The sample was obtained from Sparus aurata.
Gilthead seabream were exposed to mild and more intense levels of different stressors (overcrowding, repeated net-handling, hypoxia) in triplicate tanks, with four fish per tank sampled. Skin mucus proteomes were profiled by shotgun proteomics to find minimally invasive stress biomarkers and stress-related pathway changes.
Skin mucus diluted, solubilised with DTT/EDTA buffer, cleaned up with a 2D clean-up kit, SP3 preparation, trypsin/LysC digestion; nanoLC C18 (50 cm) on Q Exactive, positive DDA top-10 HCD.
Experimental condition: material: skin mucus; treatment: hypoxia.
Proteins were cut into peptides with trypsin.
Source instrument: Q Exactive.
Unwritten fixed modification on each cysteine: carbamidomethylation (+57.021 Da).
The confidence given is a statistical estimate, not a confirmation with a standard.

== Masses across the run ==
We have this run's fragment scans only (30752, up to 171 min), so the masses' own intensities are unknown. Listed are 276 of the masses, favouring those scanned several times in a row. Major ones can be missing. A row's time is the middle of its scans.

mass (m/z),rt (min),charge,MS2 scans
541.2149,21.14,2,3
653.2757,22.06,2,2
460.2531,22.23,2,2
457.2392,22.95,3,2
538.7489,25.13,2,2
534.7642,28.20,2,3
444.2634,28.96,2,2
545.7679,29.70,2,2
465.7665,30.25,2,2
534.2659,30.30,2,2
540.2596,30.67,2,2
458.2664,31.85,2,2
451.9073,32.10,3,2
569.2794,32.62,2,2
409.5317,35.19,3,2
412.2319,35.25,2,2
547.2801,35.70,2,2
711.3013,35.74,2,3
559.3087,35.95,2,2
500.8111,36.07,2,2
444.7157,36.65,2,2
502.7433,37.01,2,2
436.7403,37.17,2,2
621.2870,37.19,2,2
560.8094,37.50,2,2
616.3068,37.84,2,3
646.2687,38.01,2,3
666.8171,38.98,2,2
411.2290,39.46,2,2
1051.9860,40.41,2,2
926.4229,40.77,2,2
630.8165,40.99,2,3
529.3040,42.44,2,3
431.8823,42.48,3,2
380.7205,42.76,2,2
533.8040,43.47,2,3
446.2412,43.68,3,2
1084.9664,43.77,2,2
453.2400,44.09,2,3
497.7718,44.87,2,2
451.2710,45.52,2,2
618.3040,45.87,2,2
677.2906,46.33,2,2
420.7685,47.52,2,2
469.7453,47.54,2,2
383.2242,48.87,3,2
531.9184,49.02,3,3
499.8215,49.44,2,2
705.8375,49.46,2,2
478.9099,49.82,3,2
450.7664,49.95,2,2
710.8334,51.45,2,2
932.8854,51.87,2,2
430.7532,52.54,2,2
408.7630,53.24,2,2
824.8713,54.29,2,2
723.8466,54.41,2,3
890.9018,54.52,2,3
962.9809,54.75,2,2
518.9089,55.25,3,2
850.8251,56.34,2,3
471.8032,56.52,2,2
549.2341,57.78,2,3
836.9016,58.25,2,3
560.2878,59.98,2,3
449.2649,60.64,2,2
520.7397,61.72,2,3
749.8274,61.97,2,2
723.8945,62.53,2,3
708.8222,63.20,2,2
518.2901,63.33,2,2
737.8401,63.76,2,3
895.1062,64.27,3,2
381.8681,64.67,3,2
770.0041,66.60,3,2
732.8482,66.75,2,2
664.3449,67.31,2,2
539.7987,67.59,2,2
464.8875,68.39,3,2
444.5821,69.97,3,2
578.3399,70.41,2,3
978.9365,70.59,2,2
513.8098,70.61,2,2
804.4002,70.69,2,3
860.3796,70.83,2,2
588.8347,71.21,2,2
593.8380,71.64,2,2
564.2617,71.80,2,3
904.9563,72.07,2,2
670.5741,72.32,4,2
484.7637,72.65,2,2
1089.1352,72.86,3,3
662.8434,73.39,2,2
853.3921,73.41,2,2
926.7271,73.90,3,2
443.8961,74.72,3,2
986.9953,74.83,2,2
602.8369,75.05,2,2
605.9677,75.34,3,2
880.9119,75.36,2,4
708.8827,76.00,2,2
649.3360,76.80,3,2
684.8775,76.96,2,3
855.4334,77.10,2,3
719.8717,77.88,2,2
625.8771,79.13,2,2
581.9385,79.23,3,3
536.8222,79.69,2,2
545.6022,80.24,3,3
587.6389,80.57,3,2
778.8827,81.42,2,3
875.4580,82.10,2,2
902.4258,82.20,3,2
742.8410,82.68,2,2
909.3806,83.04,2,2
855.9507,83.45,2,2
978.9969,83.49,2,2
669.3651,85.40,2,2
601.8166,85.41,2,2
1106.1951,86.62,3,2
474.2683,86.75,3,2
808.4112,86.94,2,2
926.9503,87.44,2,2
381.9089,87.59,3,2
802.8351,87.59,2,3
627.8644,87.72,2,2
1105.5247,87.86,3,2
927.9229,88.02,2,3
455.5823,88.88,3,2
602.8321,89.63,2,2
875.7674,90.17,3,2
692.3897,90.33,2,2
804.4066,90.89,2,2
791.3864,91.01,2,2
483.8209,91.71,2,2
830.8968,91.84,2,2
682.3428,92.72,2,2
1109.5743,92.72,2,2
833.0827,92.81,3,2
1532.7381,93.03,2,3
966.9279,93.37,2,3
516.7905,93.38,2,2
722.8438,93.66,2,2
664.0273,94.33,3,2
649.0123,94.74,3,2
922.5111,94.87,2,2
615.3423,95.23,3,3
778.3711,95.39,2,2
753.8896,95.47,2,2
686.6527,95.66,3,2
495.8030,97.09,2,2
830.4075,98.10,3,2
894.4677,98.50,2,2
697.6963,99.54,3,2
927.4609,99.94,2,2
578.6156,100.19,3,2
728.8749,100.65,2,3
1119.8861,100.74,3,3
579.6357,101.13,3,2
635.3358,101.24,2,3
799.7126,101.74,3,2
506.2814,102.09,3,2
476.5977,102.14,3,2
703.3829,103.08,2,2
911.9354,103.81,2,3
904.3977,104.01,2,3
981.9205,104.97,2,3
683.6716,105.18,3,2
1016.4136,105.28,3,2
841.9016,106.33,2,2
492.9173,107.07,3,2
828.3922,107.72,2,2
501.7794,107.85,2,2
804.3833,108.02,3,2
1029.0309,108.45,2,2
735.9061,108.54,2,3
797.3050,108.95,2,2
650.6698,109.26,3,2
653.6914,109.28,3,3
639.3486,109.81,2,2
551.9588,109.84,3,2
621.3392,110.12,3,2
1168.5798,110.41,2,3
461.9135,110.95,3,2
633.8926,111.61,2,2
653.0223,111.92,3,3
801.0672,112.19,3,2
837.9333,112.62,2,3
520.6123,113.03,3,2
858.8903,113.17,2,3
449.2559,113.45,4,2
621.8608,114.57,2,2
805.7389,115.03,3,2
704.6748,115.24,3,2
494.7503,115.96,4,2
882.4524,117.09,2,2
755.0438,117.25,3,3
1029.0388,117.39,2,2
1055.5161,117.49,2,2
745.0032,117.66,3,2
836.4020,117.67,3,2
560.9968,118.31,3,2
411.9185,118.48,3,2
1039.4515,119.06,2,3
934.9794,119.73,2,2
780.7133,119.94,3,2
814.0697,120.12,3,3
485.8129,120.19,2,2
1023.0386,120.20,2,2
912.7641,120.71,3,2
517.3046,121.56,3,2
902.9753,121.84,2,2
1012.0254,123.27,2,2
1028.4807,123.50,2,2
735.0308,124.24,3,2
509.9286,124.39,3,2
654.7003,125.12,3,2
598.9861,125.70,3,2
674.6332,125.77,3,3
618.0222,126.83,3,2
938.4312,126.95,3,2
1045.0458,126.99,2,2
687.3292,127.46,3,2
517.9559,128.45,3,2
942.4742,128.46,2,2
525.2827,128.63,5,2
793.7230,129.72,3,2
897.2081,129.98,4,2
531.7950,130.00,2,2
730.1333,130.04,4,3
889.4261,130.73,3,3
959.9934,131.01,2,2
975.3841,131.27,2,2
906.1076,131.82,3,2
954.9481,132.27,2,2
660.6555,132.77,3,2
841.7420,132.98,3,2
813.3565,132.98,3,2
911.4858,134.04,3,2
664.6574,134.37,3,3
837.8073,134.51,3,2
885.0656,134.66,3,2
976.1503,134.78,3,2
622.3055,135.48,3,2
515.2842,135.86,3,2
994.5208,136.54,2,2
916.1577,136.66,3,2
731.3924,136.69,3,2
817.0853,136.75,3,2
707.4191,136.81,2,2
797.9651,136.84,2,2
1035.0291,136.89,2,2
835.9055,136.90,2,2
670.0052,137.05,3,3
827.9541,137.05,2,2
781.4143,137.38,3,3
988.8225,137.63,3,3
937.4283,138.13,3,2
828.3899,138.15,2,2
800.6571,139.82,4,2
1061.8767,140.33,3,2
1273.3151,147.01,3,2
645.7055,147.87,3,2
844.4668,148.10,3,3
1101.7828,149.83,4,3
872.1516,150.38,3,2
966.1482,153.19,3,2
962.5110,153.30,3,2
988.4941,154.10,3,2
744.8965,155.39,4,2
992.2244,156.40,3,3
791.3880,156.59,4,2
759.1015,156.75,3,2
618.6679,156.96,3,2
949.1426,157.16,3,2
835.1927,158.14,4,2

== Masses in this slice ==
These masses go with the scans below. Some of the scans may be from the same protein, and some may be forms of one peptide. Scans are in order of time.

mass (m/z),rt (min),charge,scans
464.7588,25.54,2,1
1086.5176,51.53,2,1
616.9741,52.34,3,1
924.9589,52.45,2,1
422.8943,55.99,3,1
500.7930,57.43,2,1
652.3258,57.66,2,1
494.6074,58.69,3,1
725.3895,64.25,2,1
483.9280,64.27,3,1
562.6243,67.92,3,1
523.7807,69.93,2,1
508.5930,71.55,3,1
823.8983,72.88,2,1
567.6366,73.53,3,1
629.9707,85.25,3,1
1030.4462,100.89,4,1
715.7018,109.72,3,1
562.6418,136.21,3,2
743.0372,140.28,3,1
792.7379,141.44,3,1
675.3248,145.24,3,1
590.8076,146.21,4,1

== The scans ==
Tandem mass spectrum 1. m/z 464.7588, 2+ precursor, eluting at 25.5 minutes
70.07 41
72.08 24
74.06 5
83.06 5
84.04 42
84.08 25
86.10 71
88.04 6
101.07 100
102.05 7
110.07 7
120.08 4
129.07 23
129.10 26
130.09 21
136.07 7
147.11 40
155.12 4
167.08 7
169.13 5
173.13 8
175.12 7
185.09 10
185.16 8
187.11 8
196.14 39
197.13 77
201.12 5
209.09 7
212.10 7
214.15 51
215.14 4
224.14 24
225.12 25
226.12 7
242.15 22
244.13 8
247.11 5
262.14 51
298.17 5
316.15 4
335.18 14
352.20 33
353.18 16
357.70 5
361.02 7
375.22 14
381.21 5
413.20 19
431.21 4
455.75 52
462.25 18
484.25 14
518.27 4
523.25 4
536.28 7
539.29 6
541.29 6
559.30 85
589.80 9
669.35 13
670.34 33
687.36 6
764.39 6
Annotated peaks: imm(P) 70.07, imm(Q-NH3) 84.04, imm(K-NH3) 84.08, imm(L/I) 86.10, imm(D) 88.04, a1 101.07, y1-H2O 129.10, y1-NH3 130.09, y1 147.11, int. PS-H2O 167.08, int. SI-CO 173.13, int. PS 185.09, int. SI 201.12, a2 214.15, b2-H2O 224.14, b2-NH3 225.12, int. QP 226.12, b2 242.15, y2-H2O 244.13, y2 262.14, int. PSI 298.17, int. SID 316.15, y6-H2O(2+) 335.18, b3-H2O 352.20, b3-NH3 353.18, y3 375.22, int. PSID 413.20, parent-H2O(2+) 455.75, y4 462.25, b5-H2O 536.28, y5-H2O 541.29, y5 559.30, y6-H2O 669.35, y6-NH3 670.34, y6 687.36, b7-H2O 764.39
Match: QIQPSIDK
Confidence in the match: 0.99

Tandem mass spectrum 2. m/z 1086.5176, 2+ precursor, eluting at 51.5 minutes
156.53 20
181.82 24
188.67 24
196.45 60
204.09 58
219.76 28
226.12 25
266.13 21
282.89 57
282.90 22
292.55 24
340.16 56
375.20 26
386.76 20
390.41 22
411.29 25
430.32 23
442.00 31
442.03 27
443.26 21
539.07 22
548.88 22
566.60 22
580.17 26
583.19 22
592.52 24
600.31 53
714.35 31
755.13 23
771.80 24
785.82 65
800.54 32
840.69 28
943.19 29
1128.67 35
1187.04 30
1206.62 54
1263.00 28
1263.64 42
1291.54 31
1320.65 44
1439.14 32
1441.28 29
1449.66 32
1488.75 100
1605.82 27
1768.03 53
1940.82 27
Annotated peaks: int. PAG 226.12, int. NPQ 340.16, y3 375.20, y6 600.31, y7 714.35, y13 1206.62, y14 1263.64, y15 1320.65, y17 1488.75
Match: DNNPQNPAGGPGPAAVNPGAAER selected as M+1
Confidence in the match: 0.85

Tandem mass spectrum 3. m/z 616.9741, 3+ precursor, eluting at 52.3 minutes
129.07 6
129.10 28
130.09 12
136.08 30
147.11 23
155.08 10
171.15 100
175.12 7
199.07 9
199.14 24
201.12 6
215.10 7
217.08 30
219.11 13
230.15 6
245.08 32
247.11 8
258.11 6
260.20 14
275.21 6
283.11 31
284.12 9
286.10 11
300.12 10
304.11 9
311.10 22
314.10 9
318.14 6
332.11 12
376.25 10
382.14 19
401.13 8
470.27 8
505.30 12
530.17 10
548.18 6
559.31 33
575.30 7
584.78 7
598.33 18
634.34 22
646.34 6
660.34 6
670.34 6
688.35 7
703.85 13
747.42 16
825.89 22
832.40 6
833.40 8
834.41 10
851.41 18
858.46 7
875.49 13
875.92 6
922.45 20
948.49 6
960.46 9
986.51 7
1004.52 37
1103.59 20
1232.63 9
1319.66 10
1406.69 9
Annotated peaks: y1-H2O 129.10, y1-NH3 130.09, y1 147.11, a2 171.15, int. ES-H2O 199.07, b2 199.14, int. VD 215.10, int. ES 217.08, int. TK 230.15, int. DE 245.08, int. EQ 258.11, y2 275.21, int. ESS-H2O 286.10, int. ESS 304.11, int. DES-H2O 314.10, int. DES 332.11, y3 376.25, y4 505.30, y5 634.34, y11(2+) 660.34, y12(2+) 703.85, y6 747.42, y14(2+) 825.89, y7-NH3 858.46, y7 875.49, y8-H2O 986.51, y8 1004.52, y9 1103.59, y10 1232.63, y11 1319.66, y12 1406.69
Match: VVDESSEVEQIEETKK
Confidence in the match: 0.99

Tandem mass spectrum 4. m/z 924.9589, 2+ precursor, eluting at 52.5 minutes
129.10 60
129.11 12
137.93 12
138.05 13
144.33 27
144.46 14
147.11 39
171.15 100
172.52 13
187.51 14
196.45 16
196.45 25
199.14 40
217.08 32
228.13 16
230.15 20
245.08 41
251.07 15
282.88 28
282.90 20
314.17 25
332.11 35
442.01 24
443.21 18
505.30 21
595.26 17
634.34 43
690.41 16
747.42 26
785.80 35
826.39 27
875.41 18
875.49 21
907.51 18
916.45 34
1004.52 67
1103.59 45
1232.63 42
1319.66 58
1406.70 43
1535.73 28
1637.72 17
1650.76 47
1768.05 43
Same neutral mass as scan 3, at another charge and at about the same time. Shared peaks include scan 3's y5, y6, y7, y8, y9, y10, y11 and y12.
Annotated peaks: y1-H2O 129.10, y1 147.11, a2 171.15, b2 199.14, int. ES 217.08, int. TK 230.15, int. DE 245.08, b3 314.17, int. DES 332.11, b4 443.21, y4 505.30, y5 634.34, y6 747.42, y15(2+) 875.41, y7 875.49, parent-NH3(2+) 916.45, y8 1004.52, y9 1103.59, y10 1232.63, y11 1319.66, y12 1406.70, y13 1535.73, y14 1650.76
Match: VVDESSEVEQIEETKK
Confidence in the match: 0.99

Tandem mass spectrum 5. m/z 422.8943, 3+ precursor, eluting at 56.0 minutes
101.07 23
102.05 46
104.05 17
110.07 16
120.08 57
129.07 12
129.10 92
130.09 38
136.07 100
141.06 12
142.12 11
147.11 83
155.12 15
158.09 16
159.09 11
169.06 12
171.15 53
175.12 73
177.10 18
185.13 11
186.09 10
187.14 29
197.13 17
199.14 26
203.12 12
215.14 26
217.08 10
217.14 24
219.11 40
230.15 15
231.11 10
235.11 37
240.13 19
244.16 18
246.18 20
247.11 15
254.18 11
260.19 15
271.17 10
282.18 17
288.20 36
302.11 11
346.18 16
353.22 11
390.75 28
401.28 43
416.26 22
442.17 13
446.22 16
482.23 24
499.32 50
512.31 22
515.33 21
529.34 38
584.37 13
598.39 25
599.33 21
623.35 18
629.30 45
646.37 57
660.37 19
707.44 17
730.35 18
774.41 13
Annotated peaks: imm(Q) 101.07, imm(E) 102.05, imm(Y) 136.07, y1-NH3 158.09, y1 175.12, b2 230.15, y2-NH3 271.17, y2 288.20, y3 401.28, b4 446.22, y4-NH3 512.31, y4 529.34
Match: TKTDYEQLLR
Confidence in the match: 0.99

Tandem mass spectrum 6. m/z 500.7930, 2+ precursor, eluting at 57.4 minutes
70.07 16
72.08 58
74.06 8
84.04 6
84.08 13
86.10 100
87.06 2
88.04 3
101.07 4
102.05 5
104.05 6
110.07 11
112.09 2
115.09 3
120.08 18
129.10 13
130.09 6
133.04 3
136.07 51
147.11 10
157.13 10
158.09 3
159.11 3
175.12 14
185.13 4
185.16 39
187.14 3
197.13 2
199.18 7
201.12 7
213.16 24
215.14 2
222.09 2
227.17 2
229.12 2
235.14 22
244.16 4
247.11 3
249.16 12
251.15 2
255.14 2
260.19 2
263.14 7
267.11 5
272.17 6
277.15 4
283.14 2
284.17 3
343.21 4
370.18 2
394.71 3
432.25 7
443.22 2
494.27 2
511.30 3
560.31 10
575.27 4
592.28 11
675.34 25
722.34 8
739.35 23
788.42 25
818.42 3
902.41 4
Annotated peaks: imm(P) 70.07, imm(V) 72.08, imm(T) 74.06, imm(E-H2O) 84.04, imm(K-NH3) 84.08, imm(L/I) 86.10, imm(E) 102.05, imm(R-NH3) 112.09, y1-H2O 129.10, y1-NH3 130.09, y1 147.11, a2 185.16, b2 213.16, y2 244.16, y7(2+) 394.71, y7 788.42
Match: VLREATSPK
Confidence in the match: 0.85

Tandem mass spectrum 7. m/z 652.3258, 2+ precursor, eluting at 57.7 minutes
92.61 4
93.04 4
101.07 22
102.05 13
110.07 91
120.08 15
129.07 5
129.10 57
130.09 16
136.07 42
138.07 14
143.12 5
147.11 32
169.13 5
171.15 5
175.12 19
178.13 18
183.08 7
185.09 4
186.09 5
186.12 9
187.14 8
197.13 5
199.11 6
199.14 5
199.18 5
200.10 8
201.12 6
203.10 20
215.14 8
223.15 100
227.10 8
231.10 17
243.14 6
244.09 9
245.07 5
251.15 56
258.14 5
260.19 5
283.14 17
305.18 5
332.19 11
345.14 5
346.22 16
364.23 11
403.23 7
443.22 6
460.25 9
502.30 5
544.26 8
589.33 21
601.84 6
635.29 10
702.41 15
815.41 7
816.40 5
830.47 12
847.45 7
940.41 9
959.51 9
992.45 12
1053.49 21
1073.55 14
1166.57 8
Annotated peaks: imm(Q) 101.07, imm(E) 102.05, y1 175.12, a2 203.10, b2 231.10, b3 345.14, y3 403.23, y4 502.30, y5 589.33, y6 702.41, y7 830.47, y8 959.51, y9 1073.55
Match: TENEQLSVLDR
Confidence in the match: 0.99

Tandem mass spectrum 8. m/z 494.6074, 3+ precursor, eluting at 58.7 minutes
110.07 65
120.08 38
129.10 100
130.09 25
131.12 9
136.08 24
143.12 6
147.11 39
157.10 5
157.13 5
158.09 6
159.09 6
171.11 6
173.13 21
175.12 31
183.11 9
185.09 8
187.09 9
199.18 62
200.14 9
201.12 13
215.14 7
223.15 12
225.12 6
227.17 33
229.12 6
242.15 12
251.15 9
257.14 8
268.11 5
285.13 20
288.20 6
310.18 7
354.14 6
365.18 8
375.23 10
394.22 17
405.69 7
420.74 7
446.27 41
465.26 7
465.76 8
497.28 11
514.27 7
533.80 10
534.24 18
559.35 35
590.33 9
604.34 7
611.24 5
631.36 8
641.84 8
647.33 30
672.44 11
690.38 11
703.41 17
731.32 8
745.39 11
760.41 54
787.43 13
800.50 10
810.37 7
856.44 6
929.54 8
Annotated peaks: imm(H) 110.07, y1-NH3 158.09, y1 175.12, b2-NH3 183.11, b2 200.14, y2 288.20, int. TDH 354.14, y3 375.23, b7(2+) 405.69, y4 446.27, y9(2+) 533.80, y5 559.35, y11(2+) 641.84, y6 672.44, y7 800.50, b7 810.37, y8 929.54
Match: AKTDHEQIIASLR
Confidence in the match: 0.99

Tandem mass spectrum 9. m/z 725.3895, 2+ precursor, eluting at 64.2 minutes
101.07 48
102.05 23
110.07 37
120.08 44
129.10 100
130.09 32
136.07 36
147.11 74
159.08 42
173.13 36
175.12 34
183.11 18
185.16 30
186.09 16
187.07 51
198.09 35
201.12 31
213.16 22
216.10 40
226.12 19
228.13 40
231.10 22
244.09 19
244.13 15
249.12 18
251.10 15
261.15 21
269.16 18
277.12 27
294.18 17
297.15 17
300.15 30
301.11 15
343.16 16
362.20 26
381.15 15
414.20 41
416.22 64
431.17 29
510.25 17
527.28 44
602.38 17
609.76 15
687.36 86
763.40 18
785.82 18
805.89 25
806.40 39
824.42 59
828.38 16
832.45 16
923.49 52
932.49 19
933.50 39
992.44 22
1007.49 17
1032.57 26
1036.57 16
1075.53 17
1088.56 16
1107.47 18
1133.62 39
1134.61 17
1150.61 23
Annotated peaks: imm(E) 102.05, imm(H) 110.07, y1-H2O 129.10, y1-NH3 130.09, y1 147.11, a2 159.08, b2 187.07, y2-NH3 244.13, y2 261.15, b3 300.15, y3 362.20, b4 414.20, b5-NH3 510.25, b5 527.28, y6 687.36, b7 763.40, y7-H2O 806.40, y7 824.42, y8 923.49, y9 1036.57, b10 1088.56, y10 1150.61
Match: DALNLVHPEVTNK
Confidence in the match: 0.99

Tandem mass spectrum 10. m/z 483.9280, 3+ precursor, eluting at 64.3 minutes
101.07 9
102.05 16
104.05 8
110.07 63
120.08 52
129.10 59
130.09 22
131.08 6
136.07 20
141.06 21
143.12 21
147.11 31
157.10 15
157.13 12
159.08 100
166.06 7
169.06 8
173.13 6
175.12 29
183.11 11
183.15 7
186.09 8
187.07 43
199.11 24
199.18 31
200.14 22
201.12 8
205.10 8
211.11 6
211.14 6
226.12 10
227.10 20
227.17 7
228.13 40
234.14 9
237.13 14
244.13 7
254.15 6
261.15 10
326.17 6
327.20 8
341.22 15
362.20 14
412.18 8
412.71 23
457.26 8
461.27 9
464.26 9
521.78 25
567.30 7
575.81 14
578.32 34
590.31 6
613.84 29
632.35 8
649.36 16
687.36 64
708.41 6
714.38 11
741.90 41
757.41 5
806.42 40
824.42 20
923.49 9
Same neutral mass as scan 9, at another charge and at about the same time. Shared peaks include scan 9's b2, y1, y2, y3, y6, y7 and y8.
Annotated peaks: imm(E) 102.05, imm(H) 110.07, y1-H2O 129.10, y1-NH3 130.09, y2(2+) 131.08, y1 147.11, a2 159.08, b2-H2O 169.06, int. VT-CO 173.13, int. VT-H2O 183.11, b2 187.07, int. PE-CO 199.11, int. LN-CO 200.14, int. VT 201.12, int. PE 227.10, int. LN 228.13, int. VH 237.13, y2-NH3 244.13, y2 261.15, int. PEV 326.17, int. NLV 327.20, int. LNL 341.22, y3 362.20, y7(2+) 412.71, y4 461.27, int. NLVH 464.26, y10-NH3(2+) 567.30, y10(2+) 575.81, y5 590.31, y11(2+) 632.35, y6 687.36, y7-H2O 806.42, y7 824.42, y8 923.49
Match: DALNLVHPEVTNK
Confidence in the match: 0.99

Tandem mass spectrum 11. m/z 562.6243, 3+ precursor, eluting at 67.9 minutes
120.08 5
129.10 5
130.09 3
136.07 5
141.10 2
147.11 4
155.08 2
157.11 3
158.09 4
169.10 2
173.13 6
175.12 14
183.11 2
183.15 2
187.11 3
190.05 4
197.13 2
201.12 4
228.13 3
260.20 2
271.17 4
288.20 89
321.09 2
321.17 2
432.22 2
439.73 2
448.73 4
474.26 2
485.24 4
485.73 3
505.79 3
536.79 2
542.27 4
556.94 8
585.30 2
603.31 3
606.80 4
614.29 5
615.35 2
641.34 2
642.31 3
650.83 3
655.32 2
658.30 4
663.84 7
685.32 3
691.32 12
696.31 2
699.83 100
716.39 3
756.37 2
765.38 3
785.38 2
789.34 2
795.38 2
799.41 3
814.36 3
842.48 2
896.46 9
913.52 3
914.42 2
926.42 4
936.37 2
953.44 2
Annotated peaks: y1-H2O 157.11, y1-NH3 158.09, y1 175.12, y2-NH3 271.17, y2 288.20, y4 474.26, b4 485.24, b8(2+) 485.73, y9(2+) 536.79, parent-NH3(3+) 556.94, y5-H2O 585.30, y5 603.31, b10(2+) 606.80, b5 614.29, b11(2+) 642.31, b6 685.32, b12-NH3(2+) 691.32, b12(2+) 699.83, y6 716.39, b13(2+) 756.37, y13(2+) 765.38, b7 814.36, b8-NH3 953.44
Match: RAQEEAERLEADLR
Confidence in the match: 0.99

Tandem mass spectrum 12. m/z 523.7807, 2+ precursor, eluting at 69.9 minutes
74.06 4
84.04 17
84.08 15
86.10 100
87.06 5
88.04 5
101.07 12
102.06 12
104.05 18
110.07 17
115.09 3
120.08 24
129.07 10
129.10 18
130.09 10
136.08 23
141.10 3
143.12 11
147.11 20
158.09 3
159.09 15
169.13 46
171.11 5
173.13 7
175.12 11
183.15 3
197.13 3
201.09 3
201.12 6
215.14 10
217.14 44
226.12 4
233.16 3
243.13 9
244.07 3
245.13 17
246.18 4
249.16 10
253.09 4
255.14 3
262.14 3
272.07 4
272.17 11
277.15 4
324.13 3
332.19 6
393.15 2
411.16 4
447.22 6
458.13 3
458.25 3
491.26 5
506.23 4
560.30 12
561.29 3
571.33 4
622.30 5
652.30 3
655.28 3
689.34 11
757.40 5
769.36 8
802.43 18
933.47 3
Annotated peaks: imm(E-H2O) 84.04, imm(K-NH3) 84.08, imm(L/I) 86.10, imm(N) 87.06, imm(D) 88.04, imm(E) 102.06, imm(M) 104.05, y1-H2O 129.10, y1-NH3 130.09, y1 147.11, y2-NH3 201.12, int. LE-CO 215.14, a2 217.14, int. LE 243.13, b2 245.13, y3 332.19, y4 447.22, y5 560.30, y6 689.34, y7 802.43, y8 933.47
Match: LMLEIDNAK
Confidence in the match: 0.70
Alternative assignments: IMLEIDNAK (prob. 0.30)
Mass alone cannot separate the I and L versions.

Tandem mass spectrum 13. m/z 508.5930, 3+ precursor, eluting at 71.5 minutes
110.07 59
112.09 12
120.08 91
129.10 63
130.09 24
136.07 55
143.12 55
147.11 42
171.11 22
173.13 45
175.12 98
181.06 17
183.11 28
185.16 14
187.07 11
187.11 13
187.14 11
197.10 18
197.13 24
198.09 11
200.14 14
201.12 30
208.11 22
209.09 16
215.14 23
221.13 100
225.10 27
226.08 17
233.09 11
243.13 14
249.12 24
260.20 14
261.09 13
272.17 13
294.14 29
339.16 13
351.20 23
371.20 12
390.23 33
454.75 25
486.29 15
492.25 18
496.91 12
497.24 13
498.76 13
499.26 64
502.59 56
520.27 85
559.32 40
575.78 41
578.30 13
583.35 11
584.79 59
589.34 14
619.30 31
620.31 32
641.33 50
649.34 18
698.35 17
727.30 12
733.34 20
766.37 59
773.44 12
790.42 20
Annotated peaks: imm(R-NH3) 112.09, imm(Y) 136.07, y1 175.12, b2-H2O 225.10, b2-NH3 226.08, b3-NH3 339.16, y6(2+) 390.23, y7(2+) 454.75, int. ATYR 492.25, parent-H2O(3+) 502.59, y8(2+) 520.27, y9-H2O(2+) 575.78, y4-NH3 578.30, y9(2+) 584.79, y10(2+) 641.33, y5-NH3 649.34, y11(2+) 698.35, b6-H2O 727.30
Match: QNLEMEIATYRR
Confidence in the match: 0.99

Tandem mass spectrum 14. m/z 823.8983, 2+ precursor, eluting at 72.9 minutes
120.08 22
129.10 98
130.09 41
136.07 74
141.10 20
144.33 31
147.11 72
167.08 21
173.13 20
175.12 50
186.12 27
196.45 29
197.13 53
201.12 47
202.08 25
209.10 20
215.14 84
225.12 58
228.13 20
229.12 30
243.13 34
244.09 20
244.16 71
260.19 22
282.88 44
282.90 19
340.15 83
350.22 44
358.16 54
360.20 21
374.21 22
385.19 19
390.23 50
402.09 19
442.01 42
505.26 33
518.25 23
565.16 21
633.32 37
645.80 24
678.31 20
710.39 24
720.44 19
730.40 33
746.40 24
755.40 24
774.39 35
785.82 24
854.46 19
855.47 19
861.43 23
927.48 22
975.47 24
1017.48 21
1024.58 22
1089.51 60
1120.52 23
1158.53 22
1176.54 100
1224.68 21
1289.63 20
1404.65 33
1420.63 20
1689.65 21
Annotated peaks: y1-H2O 129.10, y1-NH3 130.09, y1 147.11, a2 215.14, b2-H2O 225.12, b2 243.13, b3-H2O 340.15, b3 358.16, y4 390.23, y5 505.26, y6 633.32, y7 746.40, y8 861.43, y9 975.47, y10 1089.51, y11-H2O 1158.53, y11 1176.54, y12 1289.63, y13 1404.65
Match: ELDLSNNDLQDSGVK
Confidence in the match: 0.99

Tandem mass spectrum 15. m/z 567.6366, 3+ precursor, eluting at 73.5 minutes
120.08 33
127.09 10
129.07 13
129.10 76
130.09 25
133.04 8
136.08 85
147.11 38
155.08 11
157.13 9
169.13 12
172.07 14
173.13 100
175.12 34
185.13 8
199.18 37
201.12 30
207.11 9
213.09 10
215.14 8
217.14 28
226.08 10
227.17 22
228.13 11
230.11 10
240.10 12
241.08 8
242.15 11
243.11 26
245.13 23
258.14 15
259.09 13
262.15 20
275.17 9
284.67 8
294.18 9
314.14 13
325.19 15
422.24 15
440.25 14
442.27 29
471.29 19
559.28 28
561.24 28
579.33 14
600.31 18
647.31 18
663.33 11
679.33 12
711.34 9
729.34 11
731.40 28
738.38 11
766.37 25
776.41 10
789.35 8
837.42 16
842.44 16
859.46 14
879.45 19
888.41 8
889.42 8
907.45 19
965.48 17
Annotated peaks: y1-H2O 129.10, y1-NH3 130.09, imm(Y) 136.08, y1 147.11, b2 172.07, b3-NH3 226.08, b3 243.11, y2-NH3 258.14, y2 275.17, y5(2+) 284.67, int. PPV 294.18, b4 314.14, int. PVQ 325.19, int. PPVQ 422.24, y4 471.29, b8-H2O 711.34, b8 729.34, y6 731.40, b9 842.44, y7 859.46
Match: NGAALTNSIQYPPVQK
Confidence in the match: 0.99

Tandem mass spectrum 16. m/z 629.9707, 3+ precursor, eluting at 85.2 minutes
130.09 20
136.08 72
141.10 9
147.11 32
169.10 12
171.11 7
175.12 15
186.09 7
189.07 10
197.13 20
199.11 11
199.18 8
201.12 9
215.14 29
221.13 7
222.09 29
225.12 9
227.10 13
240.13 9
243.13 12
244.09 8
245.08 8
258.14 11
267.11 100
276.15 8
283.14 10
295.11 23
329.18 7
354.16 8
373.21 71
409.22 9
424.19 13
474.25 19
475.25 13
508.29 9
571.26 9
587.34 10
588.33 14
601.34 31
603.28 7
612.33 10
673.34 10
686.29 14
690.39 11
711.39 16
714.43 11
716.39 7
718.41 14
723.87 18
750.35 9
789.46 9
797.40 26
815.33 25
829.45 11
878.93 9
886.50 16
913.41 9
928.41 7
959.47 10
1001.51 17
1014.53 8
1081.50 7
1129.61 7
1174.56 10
Annotated peaks: y1-NH3 130.09, imm(Y) 136.08, y1 147.11, int. TP-CO 171.11, int. LT-H2O 197.13, int. TP 199.11, int. LT 215.14, int. EI-H2O 225.12, int. PE 227.10, int. EI 243.13, int. DE 245.08, y2-H2O 258.14, a2 267.11, y2 276.15, b2 295.11, y3 373.21, y4 474.25, y5 587.34, y12(2+) 673.34, y13(2+) 723.87, y14(2+) 797.40, y15(2+) 878.93, y9 1001.51, y10 1129.61
Match: MYFTSEKGDEILTPEK
Confidence in the match: 0.99
Another precursor seems to contribute: VRPCVVYGGADIGQQIR (3+, m/z 630.00): y1 175.12, y5 601.34, b5 612.33, b6 711.39, y6 714.43, y7 829.45, y10 1014.53, b11 1174.56

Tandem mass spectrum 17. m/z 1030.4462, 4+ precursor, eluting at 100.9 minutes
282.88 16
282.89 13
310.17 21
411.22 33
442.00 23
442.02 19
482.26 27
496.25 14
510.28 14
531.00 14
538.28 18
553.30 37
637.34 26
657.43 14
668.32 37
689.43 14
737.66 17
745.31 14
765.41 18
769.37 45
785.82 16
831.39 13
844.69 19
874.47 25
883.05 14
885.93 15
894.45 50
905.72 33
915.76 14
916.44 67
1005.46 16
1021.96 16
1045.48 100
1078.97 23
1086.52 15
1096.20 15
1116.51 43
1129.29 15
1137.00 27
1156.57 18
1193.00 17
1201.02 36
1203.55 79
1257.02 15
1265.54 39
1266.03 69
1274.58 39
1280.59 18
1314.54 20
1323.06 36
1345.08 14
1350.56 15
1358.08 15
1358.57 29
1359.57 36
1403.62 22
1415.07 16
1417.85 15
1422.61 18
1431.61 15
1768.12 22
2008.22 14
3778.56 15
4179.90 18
Annotated peaks: y2 310.17, y3 411.22, y4 482.26, b9(2+) 496.25, a5 510.28, b5 538.28, y5 553.30, b6 637.34, y6 668.32, b7 765.41, y7 769.37, b15(2+) 831.39, b8 894.45, y8 916.44, b18(2+) 1021.96, y9 1045.48, b19(2+) 1078.97, y10 1116.51, b21(2+) 1201.02, y11 1203.55, b22-NH3(2+) 1257.02, b22(2+) 1265.54, b22(2+)+i 1266.03, y12 1274.58, b23-NH3(2+) 1314.54, b23(2+) 1323.06, b24(2+) 1358.57, y13 1403.62
Match: VMVAHVQEPLNAENEHDENDEEN(+0.98)AEASAEFTDAATYK
Confidence in the match: 0.50
Alternative assignments: VMVAHVQEPLNAENEHDENDEENAEASAEFTDAATYK selected as M+1 (prob. 0.40)

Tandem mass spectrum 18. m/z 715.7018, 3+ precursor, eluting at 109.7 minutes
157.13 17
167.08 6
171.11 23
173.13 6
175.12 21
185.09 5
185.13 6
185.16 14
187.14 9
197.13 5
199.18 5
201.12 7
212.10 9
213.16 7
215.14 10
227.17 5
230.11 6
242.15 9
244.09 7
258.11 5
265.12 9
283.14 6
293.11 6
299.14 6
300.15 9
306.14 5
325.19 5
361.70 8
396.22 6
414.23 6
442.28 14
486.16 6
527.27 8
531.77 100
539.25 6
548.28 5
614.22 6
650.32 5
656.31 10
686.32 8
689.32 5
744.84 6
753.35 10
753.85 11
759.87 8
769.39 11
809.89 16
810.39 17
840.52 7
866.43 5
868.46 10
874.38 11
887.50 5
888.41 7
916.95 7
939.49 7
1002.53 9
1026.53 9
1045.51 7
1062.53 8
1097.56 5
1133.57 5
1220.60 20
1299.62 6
Annotated peaks: a2 157.13, y1 175.12, b2 185.13, int. GAD 244.09, y5(2+) 361.70, b4-H2O 396.22, b4 414.23, y9(2+) 531.77, int. DYRI 548.28, y12(2+) 689.32, y13-NH3(2+) 744.84, y13(2+) 753.35, y13(2+)+i 753.85, y14(2+) 809.89, y14(2+)+i 810.39, y15(2+) 866.43, y16(2+) 916.95, y9-NH3 1045.51, y9 1062.53, b12-NH3 1220.60
Match: ALQTLIQEADPGADYRIDR
Confidence in the match: 0.99
Another precursor seems to contribute: AVEYYFASDASAVIEHTNR (3+, m/z 715.01): b2 171.11, b3 300.15, y4 527.27, y5 656.31, y6 769.39, y7 868.46, y8 939.49, y9 1026.53, y10 1097.56, y12 1299.62

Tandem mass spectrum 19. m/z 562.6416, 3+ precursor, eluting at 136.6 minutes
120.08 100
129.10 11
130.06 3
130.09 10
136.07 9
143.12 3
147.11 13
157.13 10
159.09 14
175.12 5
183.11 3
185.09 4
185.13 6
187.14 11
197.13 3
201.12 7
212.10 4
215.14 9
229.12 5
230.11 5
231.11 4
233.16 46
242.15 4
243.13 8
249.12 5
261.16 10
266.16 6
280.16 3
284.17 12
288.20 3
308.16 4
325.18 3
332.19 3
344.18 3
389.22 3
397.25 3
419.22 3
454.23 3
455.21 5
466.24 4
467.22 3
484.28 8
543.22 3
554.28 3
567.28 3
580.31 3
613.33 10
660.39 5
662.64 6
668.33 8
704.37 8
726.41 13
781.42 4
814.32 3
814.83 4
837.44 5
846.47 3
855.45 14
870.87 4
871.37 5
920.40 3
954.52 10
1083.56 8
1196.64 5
Annotated peaks: imm(F) 120.08, y1-H2O 129.10, y1-NH3 130.09, y1 147.11, int. SL-H2O 183.11, int. TL-CO 187.14, int. TL-H2O 197.13, int. SL 201.12, int. QT-H2O 212.10, int. TL 215.14, int. EV 229.12, int. QT 230.11, a2 233.16, int. LQ 242.15, int. LE 243.13, b2 261.16, y2-H2O 266.16, y2 284.17, int. TLE 344.18, b3 389.22, y3 397.25, y7-H2O(2+) 419.22, y4 484.28, y5 613.33, y12-H2O(2+) 704.37, y6 726.41, y7-H2O 837.44, y7 855.45, y8 954.52, y9 1083.56, y10 1196.64
Match: FLQTLEVELESLHK
Confidence in the match: 0.99

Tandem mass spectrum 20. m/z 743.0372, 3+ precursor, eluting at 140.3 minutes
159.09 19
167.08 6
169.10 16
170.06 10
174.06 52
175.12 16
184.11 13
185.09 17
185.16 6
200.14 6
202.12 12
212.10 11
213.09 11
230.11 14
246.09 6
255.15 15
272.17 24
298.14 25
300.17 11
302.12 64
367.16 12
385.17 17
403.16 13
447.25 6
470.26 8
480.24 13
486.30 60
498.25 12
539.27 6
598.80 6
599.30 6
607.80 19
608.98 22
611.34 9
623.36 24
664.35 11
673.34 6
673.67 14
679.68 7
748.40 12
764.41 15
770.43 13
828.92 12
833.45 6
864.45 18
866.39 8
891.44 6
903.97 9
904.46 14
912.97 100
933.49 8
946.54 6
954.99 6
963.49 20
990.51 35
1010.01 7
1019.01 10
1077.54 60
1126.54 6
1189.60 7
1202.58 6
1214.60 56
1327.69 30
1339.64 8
Annotated peaks: int. PA 169.10, b1 174.06, y1 175.12, int. QT-CO 202.12, int. QT-H2O 212.10, int. QT 230.11, int. PAE 298.14, b2 302.12, int. PAES 385.17, b3 403.16, y4 486.30, int. PAESI 498.25, y9(2+) 539.27, y10-H2O(2+) 598.80, y10-H2O(2+)+i 599.30, y10(2+) 607.80, y16(3+) 608.98, int. PAESIL 611.34, y5 623.36, y11(2+) 664.35, y13(2+) 764.41, y6 770.43, y14(2+) 828.92, y15(2+) 864.45, y16-H2O(2+) 903.97, y16-NH3(2+) 904.46, y16(2+) 912.97, y7 933.49, y17-NH3(2+) 954.99, y17(2+) 963.49, y8 990.51, y18-NH3(2+) 1019.01, y9 1077.54, y10 1214.60, y11 1327.69
Match: (+42.01)-MQTPAESILHSGYFHPTLR
Confidence in the match: 0.99

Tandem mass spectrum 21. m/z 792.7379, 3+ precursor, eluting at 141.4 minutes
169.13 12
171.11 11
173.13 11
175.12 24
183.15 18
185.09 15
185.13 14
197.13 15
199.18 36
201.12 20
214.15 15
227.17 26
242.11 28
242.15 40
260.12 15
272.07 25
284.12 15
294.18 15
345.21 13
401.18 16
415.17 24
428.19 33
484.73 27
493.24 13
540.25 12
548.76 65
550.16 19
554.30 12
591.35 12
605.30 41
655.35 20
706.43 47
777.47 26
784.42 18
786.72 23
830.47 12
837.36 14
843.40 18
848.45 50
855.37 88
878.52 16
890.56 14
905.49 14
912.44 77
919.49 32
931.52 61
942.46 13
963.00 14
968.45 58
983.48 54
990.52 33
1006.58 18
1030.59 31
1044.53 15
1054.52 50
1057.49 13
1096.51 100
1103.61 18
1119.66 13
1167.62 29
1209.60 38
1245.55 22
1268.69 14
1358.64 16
Annotated peaks: int. LA 185.13, int. IL-CO 199.18, int. QI-CO 214.15, int. IL 227.17, int. QI 242.15, y2 294.18, b3 415.17, b7(2+) 428.19, b8(2+) 484.73, b9-NH3(2+) 540.25, b9(2+) 548.76, y4 554.30, y5-CH4SO 591.35, b10(2+) 605.30, y5 655.35, b7-H2O 837.36, y8-CH4SO 848.45, b7 855.37, y8 912.44, y9-CH4SO 919.49, b8 968.45, y9 983.48, y10-CH4SO 990.52, y10 1054.52, b9 1096.51, y11-CH4SO 1103.61, b10 1209.60
Match: NYHPNTQIQILAAGAETM(+15.99)LFK
Confidence in the match: 0.99

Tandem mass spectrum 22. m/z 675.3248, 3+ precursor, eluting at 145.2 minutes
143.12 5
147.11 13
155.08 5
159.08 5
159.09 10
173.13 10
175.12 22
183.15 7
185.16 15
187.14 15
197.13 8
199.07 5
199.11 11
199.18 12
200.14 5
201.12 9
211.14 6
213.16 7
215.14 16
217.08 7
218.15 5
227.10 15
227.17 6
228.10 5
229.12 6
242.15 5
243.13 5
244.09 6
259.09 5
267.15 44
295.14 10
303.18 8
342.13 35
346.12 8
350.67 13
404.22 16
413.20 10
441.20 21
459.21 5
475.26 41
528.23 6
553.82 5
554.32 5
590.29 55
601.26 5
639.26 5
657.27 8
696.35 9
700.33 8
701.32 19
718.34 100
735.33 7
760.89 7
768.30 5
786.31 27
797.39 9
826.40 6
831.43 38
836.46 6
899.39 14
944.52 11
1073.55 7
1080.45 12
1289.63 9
Annotated peaks: y1 175.12, int. SE-H2O 199.07, int. PE-CO 199.11, int. LI-CO 199.18, int. EL-CO 215.14, int. SE 217.08, int. PE 227.10, int. LI 227.17, int. IQ 242.15, int. EL 243.13, int. QD 244.09, int. EE 259.09, a2 267.15, b2 295.14, y2 303.18, int. PED 342.13, int. SEE 346.12, y6-H2O(2+) 350.67, y3 404.22, int. PEDV 441.20, int. SEEL 459.21, y4 475.26, int. PEDVS 528.23, y5 590.29, int. PEDVSE 657.27, y6-H2O 700.33, y6-NH3 701.32, y6 718.34, b6 735.33, y7 831.43, y8 944.52, y9 1073.55, b9 1080.45, y11 1289.63
Match: FFPEDVSEELIQDATQR
Confidence in the match: 0.99

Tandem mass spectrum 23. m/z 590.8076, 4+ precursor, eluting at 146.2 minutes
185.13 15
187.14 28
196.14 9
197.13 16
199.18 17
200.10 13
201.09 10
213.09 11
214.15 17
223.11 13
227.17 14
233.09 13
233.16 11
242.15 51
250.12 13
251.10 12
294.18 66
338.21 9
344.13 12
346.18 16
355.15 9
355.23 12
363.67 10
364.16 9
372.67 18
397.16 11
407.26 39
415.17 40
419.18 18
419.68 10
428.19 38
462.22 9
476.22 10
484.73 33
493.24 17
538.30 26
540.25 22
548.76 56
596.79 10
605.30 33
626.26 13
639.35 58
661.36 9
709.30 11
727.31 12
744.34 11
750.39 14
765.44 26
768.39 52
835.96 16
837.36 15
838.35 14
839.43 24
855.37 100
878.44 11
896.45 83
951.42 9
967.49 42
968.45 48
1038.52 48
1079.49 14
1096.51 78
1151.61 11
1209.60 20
Against scan 21, this peptide measures about 15.99 Da lighter. Shared peaks include scan 21's b7(2+), b8, b8(2+), b9, b9(2+), b10, b10(2+) and y2. Shifted by that mass: that scan's y4 to 538.30, y5 to 639.35, y8 to 896.45, y9 to 967.49, y10 to 1038.52.
Annotated peaks: int. LA 185.13, int. IL-CO 199.18, int. AAG 200.10, int. AE 201.09, int. QI-CO 214.15, int. IL 227.17, int. TM 233.09, int. QI 242.15, a2 250.12, y2 294.18, int. TML 346.18, b6-H2O(2+) 355.15, int. IQI 355.23, b6(2+) 364.16, b3-H2O 397.16, y3 407.26, b3 415.17, b7-H2O(2+) 419.18, b7-NH3(2+) 419.68, b7(2+) 428.19, b8-NH3(2+) 476.22, b8(2+) 484.73, int. TMLF 493.24, y4 538.30, b9-NH3(2+) 540.25, b9(2+) 548.76, b10-NH3(2+) 596.79, b10(2+) 605.30, b5 626.26, y5 639.35, b6-H2O 709.30, b6 727.31, y6-H2O 750.39, y6 768.39, b7-H2O 837.36, b7-NH3 838.35, y7 839.43, b7 855.37, y8-H2O 878.44, y8 896.45, b8-NH3 951.42, y9 967.49, b8 968.45, y10 1038.52, b9-NH3 1079.49, b9 1096.51, y11 1151.61, b10 1209.60
Match: NYHPNTQIQILAAGAETMLFK
Confidence in the match: 0.99

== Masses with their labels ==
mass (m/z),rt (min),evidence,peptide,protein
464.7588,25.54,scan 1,QIQPSIDK,Ig-like domain-containing protein (A0A671USN8)
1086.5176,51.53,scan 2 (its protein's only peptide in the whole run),DNNPQNPAGGPGPAAVNPGAAER selected as M+1,GLG1 (rests on one peptide)
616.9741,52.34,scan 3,VVDESSEVEQIEETKK,si:ch211-243g18.2
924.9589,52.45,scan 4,VVDESSEVEQIEETKK,si:ch211-243g18.2
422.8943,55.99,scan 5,TKTDYEQLLR,si:ch211-243g18.2
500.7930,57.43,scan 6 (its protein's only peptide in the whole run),VLREATSPK,EGFR (rests on one peptide)
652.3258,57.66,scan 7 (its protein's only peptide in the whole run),TENEQLSVLDR,rasal3 (rests on one peptide)
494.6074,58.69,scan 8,AKTDHEQIIASLR,si:ch211-243g18.2
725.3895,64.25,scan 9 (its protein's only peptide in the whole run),DALNLVHPEVTNK,Arsenite methyltransferase (A0A671XKW9) (rests on one peptide)
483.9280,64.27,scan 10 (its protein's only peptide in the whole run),DALNLVHPEVTNK,Arsenite methyltransferase (A0A671XKW9) (rests on one peptide)
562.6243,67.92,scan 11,RAQEEAERLEADLR,MSN
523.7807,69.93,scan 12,LMLEIDNAK (I or L uncertain),si:ch211-243g18.2
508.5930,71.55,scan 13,QNLEMEIATYRR,si:ch211-243g18.2
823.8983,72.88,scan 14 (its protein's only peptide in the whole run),ELDLSNNDLQDSGVK,B30.2/SPRY domain-containing protein (A0A671YWH1) (rests on one peptide)
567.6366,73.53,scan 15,NGAALTNSIQYPPVQK,Ig-like domain-containing protein (A0A671USN8)
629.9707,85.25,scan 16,MYFTSEKGDEILTPEK,Ig-like domain-containing protein (A0A671USN8)
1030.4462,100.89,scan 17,VMVAHVQEPLNAENEHDENDEEN(+0.98)AEASAEFTDAATYK (modification uncertain),MSN
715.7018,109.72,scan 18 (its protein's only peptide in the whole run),ALQTLIQEADPGADYRIDR,GLG1 (rests on one peptide)
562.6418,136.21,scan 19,FLQTLEVELESLHK,si:ch211-243g18.2
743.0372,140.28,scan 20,(+42.01)-MQTPAESILHSGYFHPTLR,ALAD
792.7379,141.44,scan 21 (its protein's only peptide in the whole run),NYHPNTQIQILAAGAETM(+15.99)LFK,scinla (rests on one peptide)
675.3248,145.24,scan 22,FFPEDVSEELIQDATQR,MSN
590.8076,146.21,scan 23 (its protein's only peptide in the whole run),NYHPNTQIQILAAGAETMLFK,scinla (rests on one peptide)

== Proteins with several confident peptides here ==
- Scans 1, 15 and 16: 3 peptides of Ig-like domain-containing protein (A0A671USN8). These scans cover residues 179-194 and 382-405 of its 582 residues.
- Scans 2 and 18: 2 peptides of Golgi apparatus protein 1 (GLG1, A0A671U4U0). These scans cover residues 60-82 and 471-489 of its 1167 residues.
- Scans 3, 4, 5, 8, 12, 13 and 19: 6 peptides of Si:ch211-243g18.2 (si:ch211-243g18.2, A0A671XZM5). These scans cover residues 141-149, 179-191, 294-307, 352-361, 364-375 and 414-429 of its 429 residues.
- Scans 11, 17 and 22: 3 peptides of Moesin a (MSN, A0A671WQX7). These scans cover residues 100-116, 397-410 and 483-519 of its 595 residues.